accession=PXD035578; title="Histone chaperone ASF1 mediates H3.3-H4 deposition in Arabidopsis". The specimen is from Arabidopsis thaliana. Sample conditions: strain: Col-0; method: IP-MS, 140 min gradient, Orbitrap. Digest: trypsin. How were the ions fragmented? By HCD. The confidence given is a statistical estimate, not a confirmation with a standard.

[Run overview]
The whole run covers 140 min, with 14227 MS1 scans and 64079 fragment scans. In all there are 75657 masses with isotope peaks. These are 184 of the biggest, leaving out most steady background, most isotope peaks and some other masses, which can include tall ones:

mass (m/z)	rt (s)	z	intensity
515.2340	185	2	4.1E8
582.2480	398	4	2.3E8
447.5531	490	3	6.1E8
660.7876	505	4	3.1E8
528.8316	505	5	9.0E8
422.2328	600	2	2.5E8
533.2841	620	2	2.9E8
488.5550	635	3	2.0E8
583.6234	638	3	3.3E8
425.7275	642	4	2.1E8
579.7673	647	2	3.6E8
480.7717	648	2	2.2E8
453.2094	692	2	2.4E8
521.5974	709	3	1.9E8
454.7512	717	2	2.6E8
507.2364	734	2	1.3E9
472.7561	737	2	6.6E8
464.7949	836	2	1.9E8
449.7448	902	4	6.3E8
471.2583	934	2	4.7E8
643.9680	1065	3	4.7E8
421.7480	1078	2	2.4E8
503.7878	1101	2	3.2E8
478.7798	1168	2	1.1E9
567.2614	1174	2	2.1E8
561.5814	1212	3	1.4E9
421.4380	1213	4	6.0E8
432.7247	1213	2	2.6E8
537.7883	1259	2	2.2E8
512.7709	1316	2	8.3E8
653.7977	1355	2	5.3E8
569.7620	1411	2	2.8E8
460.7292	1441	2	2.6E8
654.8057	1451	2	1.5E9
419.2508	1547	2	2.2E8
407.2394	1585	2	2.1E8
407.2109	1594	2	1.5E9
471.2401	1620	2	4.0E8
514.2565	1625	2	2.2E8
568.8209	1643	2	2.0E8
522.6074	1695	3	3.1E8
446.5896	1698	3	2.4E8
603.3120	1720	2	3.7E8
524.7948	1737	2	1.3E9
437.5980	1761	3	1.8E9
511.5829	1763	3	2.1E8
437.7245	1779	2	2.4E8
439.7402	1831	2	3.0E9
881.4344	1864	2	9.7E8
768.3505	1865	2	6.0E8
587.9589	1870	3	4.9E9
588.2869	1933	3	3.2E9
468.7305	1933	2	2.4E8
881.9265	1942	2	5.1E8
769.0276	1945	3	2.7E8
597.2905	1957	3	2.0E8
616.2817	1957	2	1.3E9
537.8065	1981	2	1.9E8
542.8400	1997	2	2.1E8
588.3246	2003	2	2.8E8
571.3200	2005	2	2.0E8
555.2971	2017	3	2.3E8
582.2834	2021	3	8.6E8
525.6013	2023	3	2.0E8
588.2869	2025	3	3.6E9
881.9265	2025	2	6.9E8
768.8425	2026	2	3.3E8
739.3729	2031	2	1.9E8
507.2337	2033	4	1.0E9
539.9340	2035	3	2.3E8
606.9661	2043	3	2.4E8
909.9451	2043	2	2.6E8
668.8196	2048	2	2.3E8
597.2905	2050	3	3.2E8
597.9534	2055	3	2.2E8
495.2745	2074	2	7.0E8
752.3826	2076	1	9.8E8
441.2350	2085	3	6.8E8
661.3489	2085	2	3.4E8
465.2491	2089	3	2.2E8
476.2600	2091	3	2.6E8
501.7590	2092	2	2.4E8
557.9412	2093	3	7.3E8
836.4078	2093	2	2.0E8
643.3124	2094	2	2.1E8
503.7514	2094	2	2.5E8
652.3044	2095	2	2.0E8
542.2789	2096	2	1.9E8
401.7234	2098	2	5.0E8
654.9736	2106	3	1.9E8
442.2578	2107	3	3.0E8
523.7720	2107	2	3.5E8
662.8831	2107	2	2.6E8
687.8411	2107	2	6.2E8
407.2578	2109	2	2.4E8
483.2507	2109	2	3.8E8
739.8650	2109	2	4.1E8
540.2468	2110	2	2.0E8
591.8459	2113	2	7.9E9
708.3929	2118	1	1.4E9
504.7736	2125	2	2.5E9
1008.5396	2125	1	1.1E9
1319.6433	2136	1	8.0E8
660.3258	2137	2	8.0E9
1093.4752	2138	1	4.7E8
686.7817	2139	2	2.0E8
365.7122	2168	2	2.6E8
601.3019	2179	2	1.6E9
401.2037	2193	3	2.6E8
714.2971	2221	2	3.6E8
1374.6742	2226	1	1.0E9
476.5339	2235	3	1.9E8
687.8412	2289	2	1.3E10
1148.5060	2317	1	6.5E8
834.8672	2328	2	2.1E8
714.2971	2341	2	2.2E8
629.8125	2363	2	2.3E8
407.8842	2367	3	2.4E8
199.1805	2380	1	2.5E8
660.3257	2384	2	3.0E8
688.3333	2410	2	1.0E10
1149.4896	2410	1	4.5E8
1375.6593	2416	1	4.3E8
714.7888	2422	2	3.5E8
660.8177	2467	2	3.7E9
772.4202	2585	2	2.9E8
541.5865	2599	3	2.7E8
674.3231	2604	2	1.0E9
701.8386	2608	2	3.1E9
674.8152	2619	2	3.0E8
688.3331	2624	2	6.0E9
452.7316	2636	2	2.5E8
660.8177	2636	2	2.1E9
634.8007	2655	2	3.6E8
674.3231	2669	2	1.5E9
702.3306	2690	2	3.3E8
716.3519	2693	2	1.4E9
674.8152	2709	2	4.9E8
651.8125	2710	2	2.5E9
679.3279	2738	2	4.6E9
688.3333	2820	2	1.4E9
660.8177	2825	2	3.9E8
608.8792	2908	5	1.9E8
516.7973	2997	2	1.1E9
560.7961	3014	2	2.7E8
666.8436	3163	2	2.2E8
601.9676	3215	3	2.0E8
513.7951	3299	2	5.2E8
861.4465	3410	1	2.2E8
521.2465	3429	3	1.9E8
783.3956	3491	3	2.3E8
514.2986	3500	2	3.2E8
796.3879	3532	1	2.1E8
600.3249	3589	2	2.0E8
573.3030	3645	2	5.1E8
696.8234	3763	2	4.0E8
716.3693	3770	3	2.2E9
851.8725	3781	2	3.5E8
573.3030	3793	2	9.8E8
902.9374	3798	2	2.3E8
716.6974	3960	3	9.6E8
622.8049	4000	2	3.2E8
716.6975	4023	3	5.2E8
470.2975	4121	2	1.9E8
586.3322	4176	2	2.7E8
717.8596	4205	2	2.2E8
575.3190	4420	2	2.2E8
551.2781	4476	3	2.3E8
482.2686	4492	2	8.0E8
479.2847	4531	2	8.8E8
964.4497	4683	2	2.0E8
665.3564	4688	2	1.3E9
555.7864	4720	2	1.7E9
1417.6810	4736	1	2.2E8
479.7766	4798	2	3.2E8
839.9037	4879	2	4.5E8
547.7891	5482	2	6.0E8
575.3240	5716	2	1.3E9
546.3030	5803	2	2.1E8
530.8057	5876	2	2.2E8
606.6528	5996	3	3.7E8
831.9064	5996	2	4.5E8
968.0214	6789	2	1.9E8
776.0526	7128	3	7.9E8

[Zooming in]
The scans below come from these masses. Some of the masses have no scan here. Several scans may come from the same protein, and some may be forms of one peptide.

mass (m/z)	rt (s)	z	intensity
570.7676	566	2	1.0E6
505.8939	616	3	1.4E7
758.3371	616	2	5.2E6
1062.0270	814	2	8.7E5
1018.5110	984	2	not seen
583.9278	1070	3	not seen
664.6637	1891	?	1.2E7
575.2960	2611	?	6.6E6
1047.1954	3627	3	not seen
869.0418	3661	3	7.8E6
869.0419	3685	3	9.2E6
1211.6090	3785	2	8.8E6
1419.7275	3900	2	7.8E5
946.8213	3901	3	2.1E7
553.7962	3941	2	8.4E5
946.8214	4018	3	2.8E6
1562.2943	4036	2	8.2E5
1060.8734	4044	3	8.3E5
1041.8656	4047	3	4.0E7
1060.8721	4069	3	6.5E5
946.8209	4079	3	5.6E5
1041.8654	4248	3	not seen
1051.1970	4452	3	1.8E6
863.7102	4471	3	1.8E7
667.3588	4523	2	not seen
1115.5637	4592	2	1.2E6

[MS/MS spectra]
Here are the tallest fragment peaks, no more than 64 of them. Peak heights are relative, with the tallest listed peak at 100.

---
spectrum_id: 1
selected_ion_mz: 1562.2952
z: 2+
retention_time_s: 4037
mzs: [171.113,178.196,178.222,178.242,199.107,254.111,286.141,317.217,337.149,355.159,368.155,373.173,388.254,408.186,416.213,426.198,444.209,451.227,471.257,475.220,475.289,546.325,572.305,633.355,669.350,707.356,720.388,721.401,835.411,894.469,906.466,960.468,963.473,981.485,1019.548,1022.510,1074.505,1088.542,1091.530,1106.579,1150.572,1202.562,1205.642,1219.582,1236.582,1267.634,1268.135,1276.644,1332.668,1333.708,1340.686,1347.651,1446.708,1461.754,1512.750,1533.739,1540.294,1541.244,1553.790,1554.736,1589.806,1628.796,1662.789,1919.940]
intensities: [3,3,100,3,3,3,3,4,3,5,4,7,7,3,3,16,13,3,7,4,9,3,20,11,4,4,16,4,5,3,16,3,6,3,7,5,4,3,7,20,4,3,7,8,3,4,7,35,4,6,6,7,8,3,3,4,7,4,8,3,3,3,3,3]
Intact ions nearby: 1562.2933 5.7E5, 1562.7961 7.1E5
Best hit: TPSSAKPPQQQQQQQQQVSLWSSASAAVK
Reliability: 0.99
Ion assignments:
y_23^2: 1276.644
b_6: 572.305
y_11: 1106.579
y_8: 720.388
y_9: 906.466
b_5-H2O: 426.198
b_5: 444.209
y_7: 633.355
y_5: 475.289
precursor-NH3^2: 1553.790
y_10: 1019.548
int. PSSAK: 471.257
y_12: 1205.642
y_4: 388.254
y_23-NH3^2: 1268.135
b_4: 373.173
y_24^2: 1340.686
y_13: 1333.708
b_10: 1022.510
b_4-H2O: 355.159
b_11: 1150.572
b_7: 669.350
y_23-H2O^2: 1267.634
y_3: 317.217
y_14: 1461.754
y_6: 546.325
a_2: 171.113
y_15: 1589.806
b_2: 199.107
b_3: 286.141
b_15: 1662.789
a_5: 416.213
int. PPQQ: 451.227
b_9: 894.469

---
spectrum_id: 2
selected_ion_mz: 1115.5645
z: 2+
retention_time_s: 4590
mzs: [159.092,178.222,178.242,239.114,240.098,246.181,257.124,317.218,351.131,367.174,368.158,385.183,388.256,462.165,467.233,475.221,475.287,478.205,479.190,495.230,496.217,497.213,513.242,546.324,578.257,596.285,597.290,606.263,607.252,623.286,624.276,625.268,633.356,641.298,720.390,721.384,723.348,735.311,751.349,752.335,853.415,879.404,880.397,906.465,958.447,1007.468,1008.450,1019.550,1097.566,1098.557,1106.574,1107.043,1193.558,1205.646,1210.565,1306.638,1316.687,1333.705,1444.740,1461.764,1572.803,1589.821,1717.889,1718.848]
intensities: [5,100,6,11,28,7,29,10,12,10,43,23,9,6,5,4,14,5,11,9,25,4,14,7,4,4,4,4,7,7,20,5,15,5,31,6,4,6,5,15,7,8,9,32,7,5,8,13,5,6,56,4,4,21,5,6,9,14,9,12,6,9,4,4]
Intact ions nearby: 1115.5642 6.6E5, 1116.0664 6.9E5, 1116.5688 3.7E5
Relative to scan 1, the neutral mass is about 893.46 Da lighter. Shared peaks include scan 1's y_8, y_9, y_10, y_11, y_12, y_13, y_14 and y_15.
Best hit: QQQQQQQQVSLWSSASAAVK
Reliability: 0.99
Ion assignments:
y_11: 1106.574
b_3-NH3: 368.158
y_9: 906.465
y_8: 720.390
b_2: 257.124
b_2-NH3: 240.098
b_4-NH3: 496.217
b_3: 385.183
y_12: 1205.646
b_5-NH3: 624.276
b_6-NH3: 752.335
y_7: 633.356
b_4: 513.242
y_13: 1333.705
y_5: 475.287
y_10: 1019.550
y_14: 1461.764
b_2-H2O: 239.114
b_3-H2O: 367.174
y_3: 317.218
y_13-NH3: 1316.687
y_14-NH3: 1444.740
b_4-H2O: 495.230
y_4: 388.256
b_7-NH3: 880.397
y_15: 1589.821
b_8-NH3: 1008.450
b_7-H2O: 879.404
y_6: 546.324
y_2: 246.181
b_5-H2O: 623.286
y_15-NH3: 1572.803
b_11-H2O: 1306.638
b_5: 641.298
imm. W: 159.092
b_8-H2O: 1007.468
b_6-H2O: 751.349
b_10-H2O: 1193.558
precursor-NH3^2: 1107.043
y_16: 1717.889

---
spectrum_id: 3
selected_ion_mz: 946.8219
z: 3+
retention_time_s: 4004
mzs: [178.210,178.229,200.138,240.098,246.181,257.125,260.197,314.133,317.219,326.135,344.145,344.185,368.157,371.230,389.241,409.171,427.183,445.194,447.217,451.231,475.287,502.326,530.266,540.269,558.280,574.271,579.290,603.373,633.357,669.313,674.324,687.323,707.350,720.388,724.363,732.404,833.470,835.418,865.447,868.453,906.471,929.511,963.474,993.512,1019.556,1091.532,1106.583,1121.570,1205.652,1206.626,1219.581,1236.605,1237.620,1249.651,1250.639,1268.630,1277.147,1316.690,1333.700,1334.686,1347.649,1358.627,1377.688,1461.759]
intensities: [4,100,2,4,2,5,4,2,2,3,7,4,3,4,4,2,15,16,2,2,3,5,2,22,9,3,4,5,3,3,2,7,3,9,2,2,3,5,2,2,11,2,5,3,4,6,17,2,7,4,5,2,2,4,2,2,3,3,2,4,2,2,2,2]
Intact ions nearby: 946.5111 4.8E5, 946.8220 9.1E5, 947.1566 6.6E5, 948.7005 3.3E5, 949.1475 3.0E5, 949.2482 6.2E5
Against scan 1, the neutral mass is about 285.13 Da lighter. Recurring here: scan 1's y_7, y_8, y_9, y_10, y_11, y_12, y_13 and y_14. Shifted by that mass: that scan's b_11 to 865.447 (b_8 here), b_15 to 1377.688 (b_12 here).
Best hit: SAKPPQQQQQQQQQVSLWSSASAAVK
Reliability: 0.99
Ion assignments:
y_11: 1106.583
y_9: 906.471
y_8: 720.388
y_12: 1205.652
y_4-NH3: 371.230
y_10: 1019.556
int. PPQQQ: 579.290
y_7: 633.357
int. PPQQQQ: 707.350
y_5: 475.287
b_9: 993.512
y_13-NH3: 1316.690
b_8: 865.447
y_3: 317.219
y_14: 1461.759
b_10: 1121.570
y_13: 1333.700
b_12: 1377.688
int. PPQQ: 451.231
y_2: 246.181

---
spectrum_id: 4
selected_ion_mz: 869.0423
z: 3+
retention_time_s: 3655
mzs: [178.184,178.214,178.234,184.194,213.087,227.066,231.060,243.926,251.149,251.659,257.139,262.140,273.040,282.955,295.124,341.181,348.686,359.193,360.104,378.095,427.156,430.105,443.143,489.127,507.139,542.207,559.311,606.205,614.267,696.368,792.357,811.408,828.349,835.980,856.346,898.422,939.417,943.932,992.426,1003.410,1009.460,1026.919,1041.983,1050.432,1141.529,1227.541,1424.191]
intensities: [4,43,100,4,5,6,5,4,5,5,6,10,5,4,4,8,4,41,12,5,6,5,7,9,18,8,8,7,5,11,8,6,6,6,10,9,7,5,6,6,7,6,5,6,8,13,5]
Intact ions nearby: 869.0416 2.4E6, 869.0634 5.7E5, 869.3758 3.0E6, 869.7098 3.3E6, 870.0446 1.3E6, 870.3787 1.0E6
Best hit: (ac)-SDDM(ox)VLHFSSNSSNQSDHSLPDK
Reliability: 0.99
Ion assignments:
y_3: 359.193
b_4: 507.139
y_11: 1227.541
b_3: 360.104
y_6: 696.368
y_2: 262.140
b_7: 856.346
b_4-H2O: 489.127
y_8: 898.422
b_7-CH4SO: 792.357
y_3-H2O: 341.181
y_5: 559.311
b_5-CH4SO: 542.207
b_4-CH4SO: 443.143
b_5: 606.205
b_8-CH4SO: 939.417
y_9-NH3: 1009.460
b_8: 1003.410
b_2-H2O: 227.066
int. SDHS: 427.156
y_7: 811.408
y_17^2: 943.932
int. DDM(ox): 378.095
y_6^2: 348.686

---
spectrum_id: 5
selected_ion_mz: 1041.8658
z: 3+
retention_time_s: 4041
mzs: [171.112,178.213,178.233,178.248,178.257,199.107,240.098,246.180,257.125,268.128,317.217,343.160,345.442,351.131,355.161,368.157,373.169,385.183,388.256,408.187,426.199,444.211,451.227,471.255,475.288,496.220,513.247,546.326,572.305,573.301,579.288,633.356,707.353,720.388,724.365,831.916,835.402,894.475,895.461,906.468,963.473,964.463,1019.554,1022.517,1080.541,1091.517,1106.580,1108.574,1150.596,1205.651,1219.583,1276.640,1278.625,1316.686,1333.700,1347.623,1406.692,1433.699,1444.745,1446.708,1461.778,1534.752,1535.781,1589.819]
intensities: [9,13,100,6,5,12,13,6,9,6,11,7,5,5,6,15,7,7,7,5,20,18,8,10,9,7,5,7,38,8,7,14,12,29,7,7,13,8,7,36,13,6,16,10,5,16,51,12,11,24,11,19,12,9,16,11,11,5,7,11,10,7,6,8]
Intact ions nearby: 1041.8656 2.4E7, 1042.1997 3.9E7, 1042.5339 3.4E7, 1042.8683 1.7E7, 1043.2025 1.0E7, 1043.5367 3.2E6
Same neutral mass as scan 1, in a different charge state and at about the same time. Shared peaks include that scan's y_9, y_10, y_11, y_12, y_13, y_14, y_15 and y_23^2.
Best hit: TPSSAKPPQQQQQQQQQVSLWSSASAAVK
Reliability: 0.99
Ion assignments:
y_11: 1106.580
b_6: 572.305
y_9: 906.468
y_8: 720.388
y_12: 1205.651
b_5-H2O: 426.199
y_23^2: 1276.640
b_5: 444.211
y_10: 1019.554
y_13: 1333.700
y_7: 633.356
b_2: 199.107
b_12: 1278.625
b_11: 1150.596
b_13: 1406.692
y_22-NH3^2: 1219.583
y_3: 317.217
y_14: 1461.778
b_10: 1022.517
int. PSSAK: 471.255
a_2: 171.112
y_13-NH3: 1316.686
y_5: 475.288
int. QQ: 257.125
int. PPQQ: 451.227
b_9: 894.475
y_15: 1589.819
int. PSSA: 343.160
b_4: 373.169
y_14-NH3: 1444.745
y_4: 388.256
int. PPQQQ: 579.288
b_14: 1534.752
int. QQQ: 385.183
b_15^2: 831.916
y_6: 546.326
b_4-H2O: 355.161
b_3-H2O: 268.128
y_2: 246.180

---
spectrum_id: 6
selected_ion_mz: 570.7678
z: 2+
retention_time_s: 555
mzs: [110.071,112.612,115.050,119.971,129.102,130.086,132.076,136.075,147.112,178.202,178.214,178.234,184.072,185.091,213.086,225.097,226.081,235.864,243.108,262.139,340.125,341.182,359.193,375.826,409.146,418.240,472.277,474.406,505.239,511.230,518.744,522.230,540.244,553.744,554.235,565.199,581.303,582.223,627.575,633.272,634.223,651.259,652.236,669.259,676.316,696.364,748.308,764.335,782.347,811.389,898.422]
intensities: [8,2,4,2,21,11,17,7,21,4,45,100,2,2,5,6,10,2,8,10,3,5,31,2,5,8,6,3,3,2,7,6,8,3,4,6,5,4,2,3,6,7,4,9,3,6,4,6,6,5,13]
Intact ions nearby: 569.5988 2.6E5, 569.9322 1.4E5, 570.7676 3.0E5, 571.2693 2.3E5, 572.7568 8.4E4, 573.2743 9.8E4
Against scan 4, the neutral mass is about 1464.58 Da lighter. Recurring here: that scan's y_2, y_3, y_6, y_7 and y_8.
Best hit: NQSDHSLPDK
Reliability: 0.99
Ion assignments:
y_3: 359.193
y_1: 147.112
y_1-H2O: 129.102
y_8: 898.422
y_1-NH3: 130.086
y_2: 262.139
b_2-NH3: 226.081
b_6: 669.259
b_2: 243.108
imm. H: 110.071
b_6-H2O: 651.259
b_7-H2O: 764.335
b_5-NH3: 565.199
y_6: 696.364
b_7: 782.347
b_2-H2O: 225.097
y_4: 472.277
y_3-H2O: 341.182
y_7: 811.389
b_6-NH3: 652.236
b_5: 582.223
int. SDH: 340.125
y_9-NH3^2: 505.239

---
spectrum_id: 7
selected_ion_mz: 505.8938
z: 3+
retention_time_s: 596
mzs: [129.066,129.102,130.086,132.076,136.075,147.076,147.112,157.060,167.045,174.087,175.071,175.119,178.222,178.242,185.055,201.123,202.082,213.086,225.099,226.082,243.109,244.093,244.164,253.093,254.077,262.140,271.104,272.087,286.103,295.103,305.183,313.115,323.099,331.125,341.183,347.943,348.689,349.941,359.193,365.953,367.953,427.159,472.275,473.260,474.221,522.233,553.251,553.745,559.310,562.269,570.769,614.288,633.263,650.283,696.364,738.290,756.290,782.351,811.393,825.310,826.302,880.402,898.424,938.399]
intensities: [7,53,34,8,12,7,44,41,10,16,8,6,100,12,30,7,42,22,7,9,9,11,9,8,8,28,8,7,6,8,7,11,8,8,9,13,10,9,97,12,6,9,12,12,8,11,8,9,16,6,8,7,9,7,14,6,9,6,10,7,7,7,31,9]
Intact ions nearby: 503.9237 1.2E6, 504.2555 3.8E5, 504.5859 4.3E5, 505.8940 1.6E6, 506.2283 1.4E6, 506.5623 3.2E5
Relative to scan 6, the neutral mass is about 375.14 Da heavier. Recurring here: scan 6's y_1, y_2, y_3, y_4, y_6, y_7 and y_8.
Best hit: SNSSNQSDHSLPDK
Reliability: 0.99
Ion assignments:
y_3: 359.193
y_1-H2O: 129.102
y_1: 147.112
b_2: 202.082
int. SS-H2O: 157.060
y_1-NH3: 130.086
y_8: 898.424
b_2-NH3: 185.055
y_2: 262.140
int. PD: 213.086
a_2: 174.087
y_5: 559.310
y_6: 696.364
y_4: 472.275
int. QSD-H2O: 313.115
y_7: 811.393
y_6^2: 348.689
y_3-H2O: 341.183
int. SDHS: 427.159
int. NQ: 243.109
int. QSD: 331.125
y_10^2: 570.769
int. SS: 175.071
b_3-H2O: 271.104
int. DH: 253.093
y_11^2: 614.288
b_3-NH3: 272.087
int. SL: 201.123
int. SS-CO: 147.076
int. HS: 225.099

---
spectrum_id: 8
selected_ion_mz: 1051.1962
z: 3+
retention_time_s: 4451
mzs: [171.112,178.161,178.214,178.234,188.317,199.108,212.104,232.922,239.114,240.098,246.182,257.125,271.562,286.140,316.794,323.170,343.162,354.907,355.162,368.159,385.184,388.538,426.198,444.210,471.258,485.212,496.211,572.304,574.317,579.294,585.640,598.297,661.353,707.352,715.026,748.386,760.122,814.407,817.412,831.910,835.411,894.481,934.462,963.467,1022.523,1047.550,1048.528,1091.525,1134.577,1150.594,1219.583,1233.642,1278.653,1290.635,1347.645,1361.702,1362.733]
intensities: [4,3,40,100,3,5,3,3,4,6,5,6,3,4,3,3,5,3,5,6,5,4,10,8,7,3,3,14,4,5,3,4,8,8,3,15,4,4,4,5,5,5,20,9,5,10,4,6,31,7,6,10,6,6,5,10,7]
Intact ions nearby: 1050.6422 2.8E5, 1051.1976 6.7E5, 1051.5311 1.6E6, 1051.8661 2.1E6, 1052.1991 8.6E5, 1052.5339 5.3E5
Compared with scan 1, the neutral mass is about 27.99 Da heavier. Recurring here: that scan's b_2, b_3, b_5, b_6, b_9, b_10 and b_11. Moved by the same mass: that scan's y_6 to 574.317, y_7 to 661.353, y_8 to 748.386, y_9 to 934.462, y_10 to 1047.550.
Best hit: TPSSAKPPQQQQQQQQQVSLWSSAS(fo)AAVK
Reliability: 0.75
Other contenders: TPSSAKPPQQQQQQQQQVSLWSS(fo)ASAAVK (0.10)
The doubt is over which residue is modified.
Ion assignments, taking the likeliest candidate:
y_11: 1134.577
y_9: 934.462
y_8: 748.386
b_6: 572.304
y_12: 1233.642
y_13: 1361.702
b_5-H2O: 426.198
y_10: 1047.550
b_5: 444.210
int. PPQQQQ: 707.352
y_7: 661.353
int. PSSAK: 471.258
b_11: 1150.594
y_23^2: 1290.635
int. QQ: 257.125
b_12: 1278.653
b_15^2: 831.910
b_2: 199.108
b_4-H2O: 355.162
int. QQQ: 385.184
int. PSSA: 343.162
b_10: 1022.523
y_2: 246.182
b_9: 894.481
a_2: 171.112
b_3: 286.140
y_6: 574.317
int. PPQ: 323.170

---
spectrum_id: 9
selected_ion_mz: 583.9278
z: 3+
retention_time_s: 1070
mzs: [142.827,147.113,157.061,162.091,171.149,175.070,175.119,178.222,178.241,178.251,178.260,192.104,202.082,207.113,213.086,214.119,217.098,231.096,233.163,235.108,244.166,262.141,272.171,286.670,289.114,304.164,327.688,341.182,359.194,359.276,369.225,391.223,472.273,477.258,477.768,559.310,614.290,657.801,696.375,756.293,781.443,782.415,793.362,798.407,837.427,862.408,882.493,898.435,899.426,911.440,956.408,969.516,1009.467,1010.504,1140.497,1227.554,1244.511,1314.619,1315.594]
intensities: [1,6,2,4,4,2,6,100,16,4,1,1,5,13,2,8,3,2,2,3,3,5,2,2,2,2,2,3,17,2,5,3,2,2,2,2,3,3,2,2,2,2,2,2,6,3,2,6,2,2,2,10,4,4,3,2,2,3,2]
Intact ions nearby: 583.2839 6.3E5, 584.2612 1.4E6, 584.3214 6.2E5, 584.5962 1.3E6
Compared with scan 7, this peptide measures about 234.10 Da heavier. Shared peaks include scan 7's y_1, y_2, y_3, y_4, y_5, y_6, y_8 and y_11^2.
Best hit: FSSNSSNQSDHSLPDK
Reliability: 0.99
Ion assignments:
y_3: 359.194
a_2: 207.113
y_1: 147.113
y_8: 898.435
y_2: 262.141
y_9-NH3: 1009.467
b_2: 235.108
y_11^2: 614.290
b_2-H2O: 217.098
y_12^2: 657.801
y_3-H2O: 341.182
int. SSN: 289.114
y_6: 696.375
y_5: 559.310
y_11: 1227.554
y_4: 472.273

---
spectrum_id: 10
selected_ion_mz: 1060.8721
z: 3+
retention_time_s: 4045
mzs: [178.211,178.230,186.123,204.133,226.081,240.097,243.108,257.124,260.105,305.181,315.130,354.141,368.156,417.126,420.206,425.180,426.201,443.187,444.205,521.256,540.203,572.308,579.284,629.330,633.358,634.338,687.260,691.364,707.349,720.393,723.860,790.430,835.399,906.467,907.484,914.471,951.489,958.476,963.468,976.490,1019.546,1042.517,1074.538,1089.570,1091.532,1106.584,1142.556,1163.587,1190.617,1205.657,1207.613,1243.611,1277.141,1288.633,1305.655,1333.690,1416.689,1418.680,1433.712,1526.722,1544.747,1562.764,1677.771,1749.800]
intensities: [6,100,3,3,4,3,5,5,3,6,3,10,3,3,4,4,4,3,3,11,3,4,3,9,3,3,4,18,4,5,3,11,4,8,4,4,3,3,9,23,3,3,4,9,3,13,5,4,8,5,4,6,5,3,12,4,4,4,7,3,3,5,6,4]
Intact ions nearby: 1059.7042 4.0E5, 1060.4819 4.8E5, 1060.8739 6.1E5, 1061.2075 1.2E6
Best hit: TPSSAK(cam)PPQQQQQQQQQVSLWSSASAAVK
Reliability: 0.35
Ion assignments:
y_11: 1106.584
b_6: 629.330
y_11-NH3: 1089.570
y_9: 906.467
y_8: 720.393
y_12: 1205.657
y_13: 1333.690
b_11: 1207.613
y_17-H2O^2: 914.471
b_5-H2O: 426.201
y_10: 1019.546
b_9: 951.489
b_13-NH3^2: 723.860
y_7: 633.358
y_19-H2O^2: 1042.517
b_5: 444.205

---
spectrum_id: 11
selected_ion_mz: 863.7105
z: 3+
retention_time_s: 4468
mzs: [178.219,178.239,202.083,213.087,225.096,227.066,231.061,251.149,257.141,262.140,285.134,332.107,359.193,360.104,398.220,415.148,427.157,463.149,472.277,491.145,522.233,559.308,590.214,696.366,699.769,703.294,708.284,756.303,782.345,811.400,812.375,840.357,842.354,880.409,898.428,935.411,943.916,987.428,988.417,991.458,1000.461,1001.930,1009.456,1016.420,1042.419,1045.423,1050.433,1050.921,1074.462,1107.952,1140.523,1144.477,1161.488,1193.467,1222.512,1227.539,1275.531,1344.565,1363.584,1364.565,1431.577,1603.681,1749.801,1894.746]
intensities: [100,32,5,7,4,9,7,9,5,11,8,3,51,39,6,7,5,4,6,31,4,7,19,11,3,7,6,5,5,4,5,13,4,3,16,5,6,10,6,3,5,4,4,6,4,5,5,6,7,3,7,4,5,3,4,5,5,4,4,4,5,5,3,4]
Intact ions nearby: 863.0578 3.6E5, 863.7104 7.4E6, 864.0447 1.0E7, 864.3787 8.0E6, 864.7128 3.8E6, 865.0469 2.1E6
Relative to scan 4, the neutral mass is about 16.00 Da lighter. Recurring here: that scan's b_3, y_2, y_3, y_5, y_6, y_7, y_8 and y_17^2. Moved by the same mass: scan 4's b_4 to 491.145, b_5 to 590.214, b_7 to 840.357, b_8 to 987.428.
Best hit: (ac)-SDDMVLHFSSNSSNQSDHSLPDK
Reliability: 0.99
Ion assignments:
y_3: 359.193
b_3: 360.104
b_4: 491.145
b_5: 590.214
y_8: 898.428
b_7: 840.357
y_2: 262.140
y_6: 696.366
b_8: 987.428
b_2-H2O: 227.066
int. LH: 251.149
int. HF: 285.134
b_6: 703.294
b_9: 1074.462
y_5: 559.308
y_10: 1140.523
int. PD: 213.087
int. DD: 231.061
int. LHF: 398.220
y_4: 472.277
y_17^2: 943.916
b_19-NH3^2: 1050.921
b_11: 1275.531
int. SN: 202.083
int. HF-CO: 257.141
int. SDHS: 427.157
b_13-H2O: 1431.577
y_18^2: 1000.461
y_17-NH3^2: 935.411
b_10: 1161.488
int. HS: 225.096
y_7: 811.400
b_12-H2O: 1344.565
a_4: 463.149
y_9-NH3: 1009.456
y_8-H2O: 880.409
y_18-H2O^2: 991.458
a_3: 332.107

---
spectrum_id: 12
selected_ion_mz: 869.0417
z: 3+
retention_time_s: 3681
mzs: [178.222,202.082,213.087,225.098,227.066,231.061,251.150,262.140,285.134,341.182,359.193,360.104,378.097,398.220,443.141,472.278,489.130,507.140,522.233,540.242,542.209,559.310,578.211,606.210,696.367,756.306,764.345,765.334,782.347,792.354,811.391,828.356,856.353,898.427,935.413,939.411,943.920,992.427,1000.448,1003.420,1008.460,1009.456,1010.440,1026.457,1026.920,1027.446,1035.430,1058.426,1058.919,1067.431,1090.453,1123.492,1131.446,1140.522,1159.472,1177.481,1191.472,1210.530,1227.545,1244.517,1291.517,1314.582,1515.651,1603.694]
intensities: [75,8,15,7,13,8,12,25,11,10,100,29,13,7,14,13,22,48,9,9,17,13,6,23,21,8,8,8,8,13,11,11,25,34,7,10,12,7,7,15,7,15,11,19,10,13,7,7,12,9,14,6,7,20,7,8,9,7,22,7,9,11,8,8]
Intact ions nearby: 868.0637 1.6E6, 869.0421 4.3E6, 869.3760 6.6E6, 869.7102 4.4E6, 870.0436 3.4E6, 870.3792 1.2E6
The same precursor as scan 4 and at about the same time. Shared peaks include that scan's y_2, y_3, y_5, y_6, y_7, y_8, y_11 and y_17^2.
Best hit: (ac)-SDDM(ox)VLHFSSNSSNQSDHSLPDK
Reliability: 0.99
Ion assignments:
y_3: 359.193
b_4: 507.140
y_8: 898.427
b_3: 360.104
y_2: 262.140
b_7: 856.353
b_5: 606.210
b_4-H2O: 489.130
y_11: 1227.545
y_6: 696.367
y_10: 1140.522
b_9-CH4SO: 1026.457
b_5-CH4SO: 542.209
b_8: 1003.420
int. PD: 213.087
y_9-NH3: 1009.456
b_4-CH4SO: 443.141
b_9: 1090.453
b_7-CH4SO: 792.354
y_4: 472.278
y_5: 559.310
int. DDM(ox): 378.097
b_2-H2O: 227.066
y_17^2: 943.920
b_19-NH3^2: 1058.919
int. LH: 251.150
y_7: 811.391
a_7: 828.356
int. HF: 285.134
y_12: 1314.582
y_3-H2O: 341.182
b_11: 1291.517
b_19^2: 1067.431
b_10: 1177.481
y_14: 1515.651
int. SN: 202.082
int. DD: 231.061
y_11-NH3: 1210.530
y_9-H2O: 1008.460
b_10-H2O: 1159.472
int. LHF: 398.220
int. HS: 225.098
y_17-NH3^2: 935.413
y_18^2: 1000.448
b_19-H2O^2: 1058.426
a_5: 578.211
y_20^2: 1123.492

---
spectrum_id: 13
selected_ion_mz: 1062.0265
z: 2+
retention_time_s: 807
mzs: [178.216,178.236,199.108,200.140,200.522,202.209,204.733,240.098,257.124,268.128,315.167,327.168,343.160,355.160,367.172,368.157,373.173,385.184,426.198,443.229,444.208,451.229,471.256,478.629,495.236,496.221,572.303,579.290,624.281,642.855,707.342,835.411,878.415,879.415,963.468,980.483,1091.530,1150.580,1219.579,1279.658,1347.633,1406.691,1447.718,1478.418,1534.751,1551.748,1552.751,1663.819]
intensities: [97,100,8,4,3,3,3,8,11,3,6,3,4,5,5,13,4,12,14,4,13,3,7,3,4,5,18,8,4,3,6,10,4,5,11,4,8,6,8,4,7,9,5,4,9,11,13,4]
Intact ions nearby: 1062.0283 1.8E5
Relative to scan 5, the neutral mass is about 1000.54 Da lighter. Recurring here: scan 5's b_2, b_4, b_5, b_6, b_11, b_13 and b_14.
Best hit: TPSSAKPPQQQQQQQQQVS
Reliability: 0.90
Ion assignments:
b_6: 572.303
b_5-H2O: 426.198
b_5: 444.208
y_13+i: 1552.751
int. QQQ: 385.184
y_13: 1551.748
b_14: 1534.751
b_13: 1406.691
int. PPQQQ: 579.290
b_2: 199.108
int. PSSAK: 471.256
y_3-H2O: 315.167
b_11: 1150.580
int. PPQQQQ: 707.342
b_4-H2O: 355.160
y_4-H2O: 443.229
b_4: 373.173
int. PSSA: 343.160
int. PPQQ: 451.229
b_3-H2O: 268.128

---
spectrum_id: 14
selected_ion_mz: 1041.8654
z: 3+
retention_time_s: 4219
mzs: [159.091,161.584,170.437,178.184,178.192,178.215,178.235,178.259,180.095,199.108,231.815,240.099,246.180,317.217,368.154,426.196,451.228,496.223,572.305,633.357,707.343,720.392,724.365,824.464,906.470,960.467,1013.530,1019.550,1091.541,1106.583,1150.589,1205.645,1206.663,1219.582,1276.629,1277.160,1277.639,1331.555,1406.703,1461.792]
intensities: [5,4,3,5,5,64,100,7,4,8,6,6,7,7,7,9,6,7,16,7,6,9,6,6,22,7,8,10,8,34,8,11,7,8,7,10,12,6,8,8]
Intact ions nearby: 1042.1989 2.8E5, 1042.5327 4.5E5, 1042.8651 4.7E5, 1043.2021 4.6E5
The same precursor as scan 5, but 3 min later. Recurring here: scan 5's y_7, y_8, y_9, y_10, y_11, y_12, y_14 and y_23^2.
Best hit: TPSSAKPPQQQQQQQQQVSLWSSASAAVK
Reliability: 0.90
Ion assignments:
y_11: 1106.583
y_9: 906.470
b_6: 572.305
y_12: 1205.645
y_10: 1019.550
b_5-H2O: 426.196
y_8: 720.392
y_14: 1461.792
b_13: 1406.703
b_11: 1150.589
b_2: 199.108
y_7: 633.357
y_23^2: 1276.629
y_3: 317.217
y_2: 246.180
int. PPQQQQ: 707.343
int. PPQQ: 451.228
imm. W: 159.091

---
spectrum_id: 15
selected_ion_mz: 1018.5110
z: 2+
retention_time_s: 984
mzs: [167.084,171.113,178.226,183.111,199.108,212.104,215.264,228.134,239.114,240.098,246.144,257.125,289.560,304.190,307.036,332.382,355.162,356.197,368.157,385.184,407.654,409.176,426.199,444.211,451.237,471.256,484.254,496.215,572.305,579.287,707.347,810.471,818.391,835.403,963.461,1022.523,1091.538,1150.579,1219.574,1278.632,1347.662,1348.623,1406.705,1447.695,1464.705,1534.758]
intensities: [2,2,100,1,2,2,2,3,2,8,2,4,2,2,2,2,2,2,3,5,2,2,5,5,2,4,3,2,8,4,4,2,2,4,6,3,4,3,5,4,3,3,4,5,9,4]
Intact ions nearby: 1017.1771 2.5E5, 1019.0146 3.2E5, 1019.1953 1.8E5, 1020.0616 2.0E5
Compared with scan 13, the neutral mass is about 87.03 Da lighter. Shared peaks include scan 13's b_2, b_5, b_6, b_11, b_13 and b_14. Shifted by that mass: scan 13's y_13 to 1464.705 (y_12 here).
Best hit: TPSSAKPPQQQQQQQQQV
Reliability: 0.99
Ion assignments:
y_12: 1464.705
b_6: 572.305
b_5: 444.211
b_5-H2O: 426.199
y_12-NH3: 1447.695
int. QQQ: 385.184
b_13: 1406.705
int. PPQQQ: 579.287
int. PSSAK: 471.256
int. PPQQQQ: 707.347
b_12: 1278.632
b_14: 1534.758
b_11: 1150.579
y_2-H2O: 228.134
b_10: 1022.523
y_4-H2O: 484.254
b_4-H2O: 355.162
a_2: 171.113
b_2: 199.108
y_2: 246.144

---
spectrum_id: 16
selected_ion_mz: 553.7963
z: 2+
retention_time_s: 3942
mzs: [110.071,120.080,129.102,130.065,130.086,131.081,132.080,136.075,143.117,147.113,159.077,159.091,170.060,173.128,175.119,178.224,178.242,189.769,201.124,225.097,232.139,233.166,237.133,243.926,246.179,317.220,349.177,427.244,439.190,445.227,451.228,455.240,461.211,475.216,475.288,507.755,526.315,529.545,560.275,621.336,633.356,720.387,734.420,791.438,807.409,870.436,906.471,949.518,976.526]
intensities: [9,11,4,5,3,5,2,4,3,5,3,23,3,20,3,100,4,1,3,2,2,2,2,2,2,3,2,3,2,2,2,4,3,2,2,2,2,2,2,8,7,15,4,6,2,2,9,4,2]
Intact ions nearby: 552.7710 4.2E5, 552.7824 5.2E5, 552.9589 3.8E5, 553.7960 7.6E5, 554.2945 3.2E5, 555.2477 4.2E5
Compared with scan 2, this peptide measures about 1123.54 Da lighter. Shared peaks include scan 2's y_2, y_3, y_5, y_7, y_8 and y_9.
Best hit: SLWSSASAAVK
Reliability: 0.99
Ion assignments:
imm. W: 159.091
a_2: 173.128
y_8: 720.387
y_9: 906.471
y_7: 633.356
y_1: 147.113
y_1-H2O: 129.102
b_2: 201.124
y_1-NH3: 130.086
y_3: 317.220
y_9-NH3^2: 445.227
y_5: 475.288
y_2: 246.179

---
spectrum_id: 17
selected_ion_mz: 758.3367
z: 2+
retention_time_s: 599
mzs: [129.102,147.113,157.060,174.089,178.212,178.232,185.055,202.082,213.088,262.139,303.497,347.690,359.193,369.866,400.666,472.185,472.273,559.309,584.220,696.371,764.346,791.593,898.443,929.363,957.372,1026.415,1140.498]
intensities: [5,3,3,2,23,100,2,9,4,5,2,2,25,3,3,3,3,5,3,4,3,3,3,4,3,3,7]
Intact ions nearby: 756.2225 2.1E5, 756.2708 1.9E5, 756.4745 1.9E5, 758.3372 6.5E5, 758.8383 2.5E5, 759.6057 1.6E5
Same neutral mass as scan 7, in a different charge state and at about the same time. Recurring here: that scan's b_2, y_1, y_2, y_3, y_4, y_5 and y_6.
Best hit: SNSSNQSDHSLPDK
Reliability: 0.99
Ion assignments:
y_3: 359.193
b_2: 202.082
y_1-H2O: 129.102
y_5: 559.309
y_2: 262.139
y_6: 696.371
b_9: 957.372
y_4: 472.273
y_1: 147.113
b_5-H2O: 472.185
b_2-NH3: 185.055
a_2: 174.089

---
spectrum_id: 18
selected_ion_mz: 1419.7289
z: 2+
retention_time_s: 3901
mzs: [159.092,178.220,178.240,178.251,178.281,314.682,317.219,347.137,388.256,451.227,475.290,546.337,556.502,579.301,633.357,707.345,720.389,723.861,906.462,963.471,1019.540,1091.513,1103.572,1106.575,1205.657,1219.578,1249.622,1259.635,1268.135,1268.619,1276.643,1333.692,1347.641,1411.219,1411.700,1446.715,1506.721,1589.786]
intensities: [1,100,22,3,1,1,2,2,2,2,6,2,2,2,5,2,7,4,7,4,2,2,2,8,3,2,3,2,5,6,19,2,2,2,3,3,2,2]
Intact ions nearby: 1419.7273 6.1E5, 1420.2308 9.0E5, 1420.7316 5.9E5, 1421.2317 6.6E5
Same neutral mass as scan 3, in a different charge state, but 2 min earlier. Shared peaks include scan 3's y_5, y_7, y_8, y_9, y_10, y_11, y_12 and y_13.
Best hit: SAKPPQQQQQQQQQVSLWSSASAAVK
Reliability: 0.90
Ion assignments:
y_23^2: 1276.643
y_11: 1106.575
y_8: 720.389
y_9: 906.462
y_5: 475.290
y_23-NH3^2: 1268.135
y_7: 633.357
b_11: 1249.622
y_12: 1205.657
y_10: 1019.540
y_4: 388.256
y_3: 317.219
precursor-NH3^2: 1411.219
b_19^2: 1103.572
int. PPQQQQ: 707.345
y_13: 1333.692
int. PPQQ: 451.227
imm. W: 159.092

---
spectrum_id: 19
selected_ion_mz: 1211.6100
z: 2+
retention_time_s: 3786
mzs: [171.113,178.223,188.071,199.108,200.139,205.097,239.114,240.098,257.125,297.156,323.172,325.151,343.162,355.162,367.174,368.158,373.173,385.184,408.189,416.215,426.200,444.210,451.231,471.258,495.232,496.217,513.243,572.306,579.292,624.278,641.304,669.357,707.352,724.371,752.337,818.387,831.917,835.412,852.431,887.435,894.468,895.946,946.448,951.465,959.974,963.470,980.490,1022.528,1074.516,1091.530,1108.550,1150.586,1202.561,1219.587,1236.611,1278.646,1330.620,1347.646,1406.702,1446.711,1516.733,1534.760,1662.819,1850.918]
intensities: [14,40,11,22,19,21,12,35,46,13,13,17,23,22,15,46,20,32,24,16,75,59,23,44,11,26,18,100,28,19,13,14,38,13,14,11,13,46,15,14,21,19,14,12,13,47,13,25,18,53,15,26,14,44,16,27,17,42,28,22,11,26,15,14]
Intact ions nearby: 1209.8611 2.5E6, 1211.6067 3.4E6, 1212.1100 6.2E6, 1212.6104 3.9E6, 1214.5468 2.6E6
Compared with scan 13, this peptide measures about 299.17 Da heavier. Shared peaks include scan 13's b_2, b_4, b_5, b_6, b_11, b_13 and b_14. Moved by the same mass: that scan's y_13 to 1850.918 (y_15 here).
Best hit: TPSSAKPPQQQQQQQQQVSLW
Reliability: 0.99
Ion assignments:
b_6: 572.306
b_5-H2O: 426.200
b_5: 444.210
int. PSSAK: 471.258
int. PPQQQQ: 707.352
int. QQQ: 385.184
int. PPQQQ: 579.292
b_13: 1406.702
b_12: 1278.646
b_11: 1150.586
b_14: 1534.760
b_10: 1022.528
int. PSSA: 343.162
int. PPQQ: 451.231
b_2: 199.108
b_4-H2O: 355.162
y_1: 205.097
b_9: 894.468
b_4: 373.173
b_16^2: 895.946
int. QQQQ: 513.243
a_5: 416.215
b_15: 1662.819
a_2: 171.113
b_16-NH3^2: 887.435
y_15: 1850.918
b_7: 669.357
b_15^2: 831.917
b_17^2: 959.974
int. PPQ: 323.172
b_17-NH3^2: 951.465

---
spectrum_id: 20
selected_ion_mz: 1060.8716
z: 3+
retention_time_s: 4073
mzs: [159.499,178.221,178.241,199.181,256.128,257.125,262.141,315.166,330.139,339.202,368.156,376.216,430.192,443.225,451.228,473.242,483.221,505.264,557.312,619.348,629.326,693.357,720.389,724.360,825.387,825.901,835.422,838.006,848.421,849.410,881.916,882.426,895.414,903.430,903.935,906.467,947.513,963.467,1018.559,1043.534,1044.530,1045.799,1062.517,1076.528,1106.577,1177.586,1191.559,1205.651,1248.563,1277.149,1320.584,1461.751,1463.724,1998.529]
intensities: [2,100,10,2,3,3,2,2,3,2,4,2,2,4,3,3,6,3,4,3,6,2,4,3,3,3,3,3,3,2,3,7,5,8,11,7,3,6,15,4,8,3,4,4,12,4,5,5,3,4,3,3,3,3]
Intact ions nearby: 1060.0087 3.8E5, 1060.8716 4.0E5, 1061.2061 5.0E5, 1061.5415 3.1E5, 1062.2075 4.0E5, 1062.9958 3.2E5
Best hit: (cam)-TPSSAKPPQQQQQQQQQVSLWSSASAAVK
Reliability: 0.35
Ion assignments:
y_11: 1106.577
y_9: 906.467
b_5-H2O: 483.221
b_6: 629.326
y_12: 1205.651
y_8: 720.389
b_10-NH3: 1062.517
b_2: 256.128
b_13: 1463.724
b_4: 430.192
b_6^2: 315.166

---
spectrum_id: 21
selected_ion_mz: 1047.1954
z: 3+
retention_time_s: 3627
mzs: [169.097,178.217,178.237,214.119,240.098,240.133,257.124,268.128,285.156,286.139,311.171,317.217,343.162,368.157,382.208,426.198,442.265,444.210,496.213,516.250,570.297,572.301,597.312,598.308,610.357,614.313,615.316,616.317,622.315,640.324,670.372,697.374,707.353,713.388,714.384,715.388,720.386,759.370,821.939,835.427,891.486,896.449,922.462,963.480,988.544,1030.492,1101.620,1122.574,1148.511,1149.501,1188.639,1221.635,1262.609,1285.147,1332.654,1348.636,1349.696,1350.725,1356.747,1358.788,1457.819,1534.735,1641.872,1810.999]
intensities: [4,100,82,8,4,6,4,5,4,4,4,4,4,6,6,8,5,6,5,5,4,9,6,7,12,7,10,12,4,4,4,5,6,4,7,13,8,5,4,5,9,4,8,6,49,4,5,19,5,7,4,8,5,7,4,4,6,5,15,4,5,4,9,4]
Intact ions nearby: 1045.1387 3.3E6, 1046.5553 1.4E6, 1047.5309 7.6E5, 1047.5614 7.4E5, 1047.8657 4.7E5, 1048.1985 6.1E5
Best hit: TPSSAKPPQQQQQQQQQVSLW(ox)SSASAAVK
Reliability: 0.40
Ion assignments:
y_11: 1122.574
b_6: 572.301
y_12: 1221.635
y_9: 922.462
b_5-H2O: 426.198
y_8: 720.386
b_5: 444.210
y_13: 1349.696
b_3-H2O: 268.128
b_14-NH3^2: 759.370
y_3: 317.217
y_13-NH3: 1332.654
b_3: 286.139
b_14: 1534.735

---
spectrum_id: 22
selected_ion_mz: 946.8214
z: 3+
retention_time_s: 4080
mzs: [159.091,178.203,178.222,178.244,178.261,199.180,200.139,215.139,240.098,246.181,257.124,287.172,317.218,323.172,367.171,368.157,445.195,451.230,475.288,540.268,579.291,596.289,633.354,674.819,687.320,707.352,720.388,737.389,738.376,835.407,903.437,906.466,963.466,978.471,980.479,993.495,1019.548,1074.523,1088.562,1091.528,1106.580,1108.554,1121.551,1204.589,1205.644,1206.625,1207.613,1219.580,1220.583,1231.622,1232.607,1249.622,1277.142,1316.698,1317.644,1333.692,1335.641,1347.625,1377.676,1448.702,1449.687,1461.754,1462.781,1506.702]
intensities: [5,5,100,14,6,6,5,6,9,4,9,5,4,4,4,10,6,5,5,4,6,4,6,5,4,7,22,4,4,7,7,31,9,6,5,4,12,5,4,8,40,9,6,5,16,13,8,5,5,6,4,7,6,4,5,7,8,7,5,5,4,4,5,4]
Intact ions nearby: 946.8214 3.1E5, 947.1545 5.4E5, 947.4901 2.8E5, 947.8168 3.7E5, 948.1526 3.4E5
The same neutral mass as scan 18, at another charge, but 3 min later. Recurring here: scan 18's y_5, y_7, y_8, y_9, y_10, y_11, y_12 and y_13.
Best hit: SAKPPQQQQQQQQQVSLWSSASAAVK
Reliability: 0.99
Ion assignments:
y_11: 1106.580
y_9: 906.466
y_8: 720.388
y_12: 1205.644
y_10: 1019.548
y_13: 1333.692
b_11: 1249.622
b_10: 1121.551
b_11-H2O: 1231.622
y_7: 633.354
int. PPQQ: 451.230
y_5: 475.288
b_3: 287.172
b_12: 1377.676
imm. W: 159.091
y_2: 246.181
y_3: 317.218
y_14: 1461.754
b_9: 993.495
int. PPQ: 323.172
y_13-NH3: 1316.698
y_11-H2O: 1088.562
b_7: 737.389
b_11-NH3: 1232.607

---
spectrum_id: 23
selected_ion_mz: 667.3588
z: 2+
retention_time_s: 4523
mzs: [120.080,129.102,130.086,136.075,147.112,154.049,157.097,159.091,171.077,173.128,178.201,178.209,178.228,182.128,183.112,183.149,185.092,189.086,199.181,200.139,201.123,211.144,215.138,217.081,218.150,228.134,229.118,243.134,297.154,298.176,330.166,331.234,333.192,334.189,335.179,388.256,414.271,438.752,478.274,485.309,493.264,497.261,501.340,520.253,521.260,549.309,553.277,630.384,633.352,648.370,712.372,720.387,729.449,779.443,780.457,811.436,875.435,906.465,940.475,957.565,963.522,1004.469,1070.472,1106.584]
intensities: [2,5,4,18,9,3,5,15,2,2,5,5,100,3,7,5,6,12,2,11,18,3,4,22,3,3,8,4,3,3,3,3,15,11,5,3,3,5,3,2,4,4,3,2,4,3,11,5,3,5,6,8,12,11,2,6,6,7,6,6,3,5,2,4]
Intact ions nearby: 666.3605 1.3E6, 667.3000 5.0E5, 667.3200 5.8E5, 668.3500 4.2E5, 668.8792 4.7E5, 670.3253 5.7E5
Relative to scan 16, the neutral mass is about 227.12 Da heavier. Shared peaks include scan 16's y_1, y_7, y_8 and y_9.
Best hit: QVSLWSSASAAVK
Reliability: 0.85
Ion assignments:
imm. W: 159.091
a_2: 200.139
y_1: 147.112
y_8: 720.387
y_9: 906.465
y_1-H2O: 129.102
y_1-NH3: 130.086
y_11: 1106.584
y_7: 633.352
b_2: 228.134
b_3-H2O: 297.154
y_4: 388.256

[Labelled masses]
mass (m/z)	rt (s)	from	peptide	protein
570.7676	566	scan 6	NQSDHSLPDK	TOUSLED
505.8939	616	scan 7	SNSSNQSDHSLPDK	TOUSLED
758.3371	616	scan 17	SNSSNQSDHSLPDK	TOUSLED
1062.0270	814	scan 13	TPSSAKPPQQQQQQQQQVS	TOUSLED
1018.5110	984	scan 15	TPSSAKPPQQQQQQQQQV	TOUSLED
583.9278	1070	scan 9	FSSNSSNQSDHSLPDK	TOUSLED
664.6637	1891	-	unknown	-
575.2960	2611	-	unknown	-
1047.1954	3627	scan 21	TPSSAKPPQQQQQQQQQVSLW(ox)SSASAAVK (only a guess)	TOUSLED, if the peptide is right
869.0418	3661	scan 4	(ac)-SDDM(ox)VLHFSSNSSNQSDHSLPDK	TOUSLED
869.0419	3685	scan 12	(ac)-SDDM(ox)VLHFSSNSSNQSDHSLPDK	TOUSLED
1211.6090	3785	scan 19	TPSSAKPPQQQQQQQQQVSLW	TOUSLED
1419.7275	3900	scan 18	SAKPPQQQQQQQQQVSLWSSASAAVK	TOUSLED
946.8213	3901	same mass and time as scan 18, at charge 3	SAKPPQQQQQQQQQVSLWSSASAAVK	TOUSLED
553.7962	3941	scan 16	SLWSSASAAVK	TOUSLED
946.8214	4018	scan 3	SAKPPQQQQQQQQQVSLWSSASAAVK	TOUSLED
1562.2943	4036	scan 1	TPSSAKPPQQQQQQQQQVSLWSSASAAVK	TOUSLED
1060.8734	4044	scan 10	TPSSAK(cam)PPQQQQQQQQQVSLWSSASAAVK (only a guess)	TOUSLED, if the peptide is right
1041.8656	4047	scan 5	TPSSAKPPQQQQQQQQQVSLWSSASAAVK	TOUSLED
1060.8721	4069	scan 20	(cam)-TPSSAKPPQQQQQQQQQVSLWSSASAAVK (only a guess)	TOUSLED, if the peptide is right
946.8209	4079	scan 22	SAKPPQQQQQQQQQVSLWSSASAAVK	TOUSLED
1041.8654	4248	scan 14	TPSSAKPPQQQQQQQQQVSLWSSASAAVK	TOUSLED
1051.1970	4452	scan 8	TPSSAKPPQQQQQQQQQVSLWSSAS(fo)AAVK (site uncertain)	TOUSLED
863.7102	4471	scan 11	(ac)-SDDMVLHFSSNSSNQSDHSLPDK	TOUSLED
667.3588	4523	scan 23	QVSLWSSASAAVK	TOUSLED
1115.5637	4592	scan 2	QQQQQQQQVSLWSSASAAVK	TOUSLED

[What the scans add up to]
- Scans 1, 2, 3, 4, 5, 6, 7, 8, 9, 11, 12, 13, 14, 15, 16, 17, 18, 19, 22 and 23: 12 peptides of Serine/threonine-protein kinase TOUSLED (TOUSLED, Q39238). These scans cover residues 2-24 and 36-64 of its 688 residues. Scans 10, 20 and 21 may belong here too.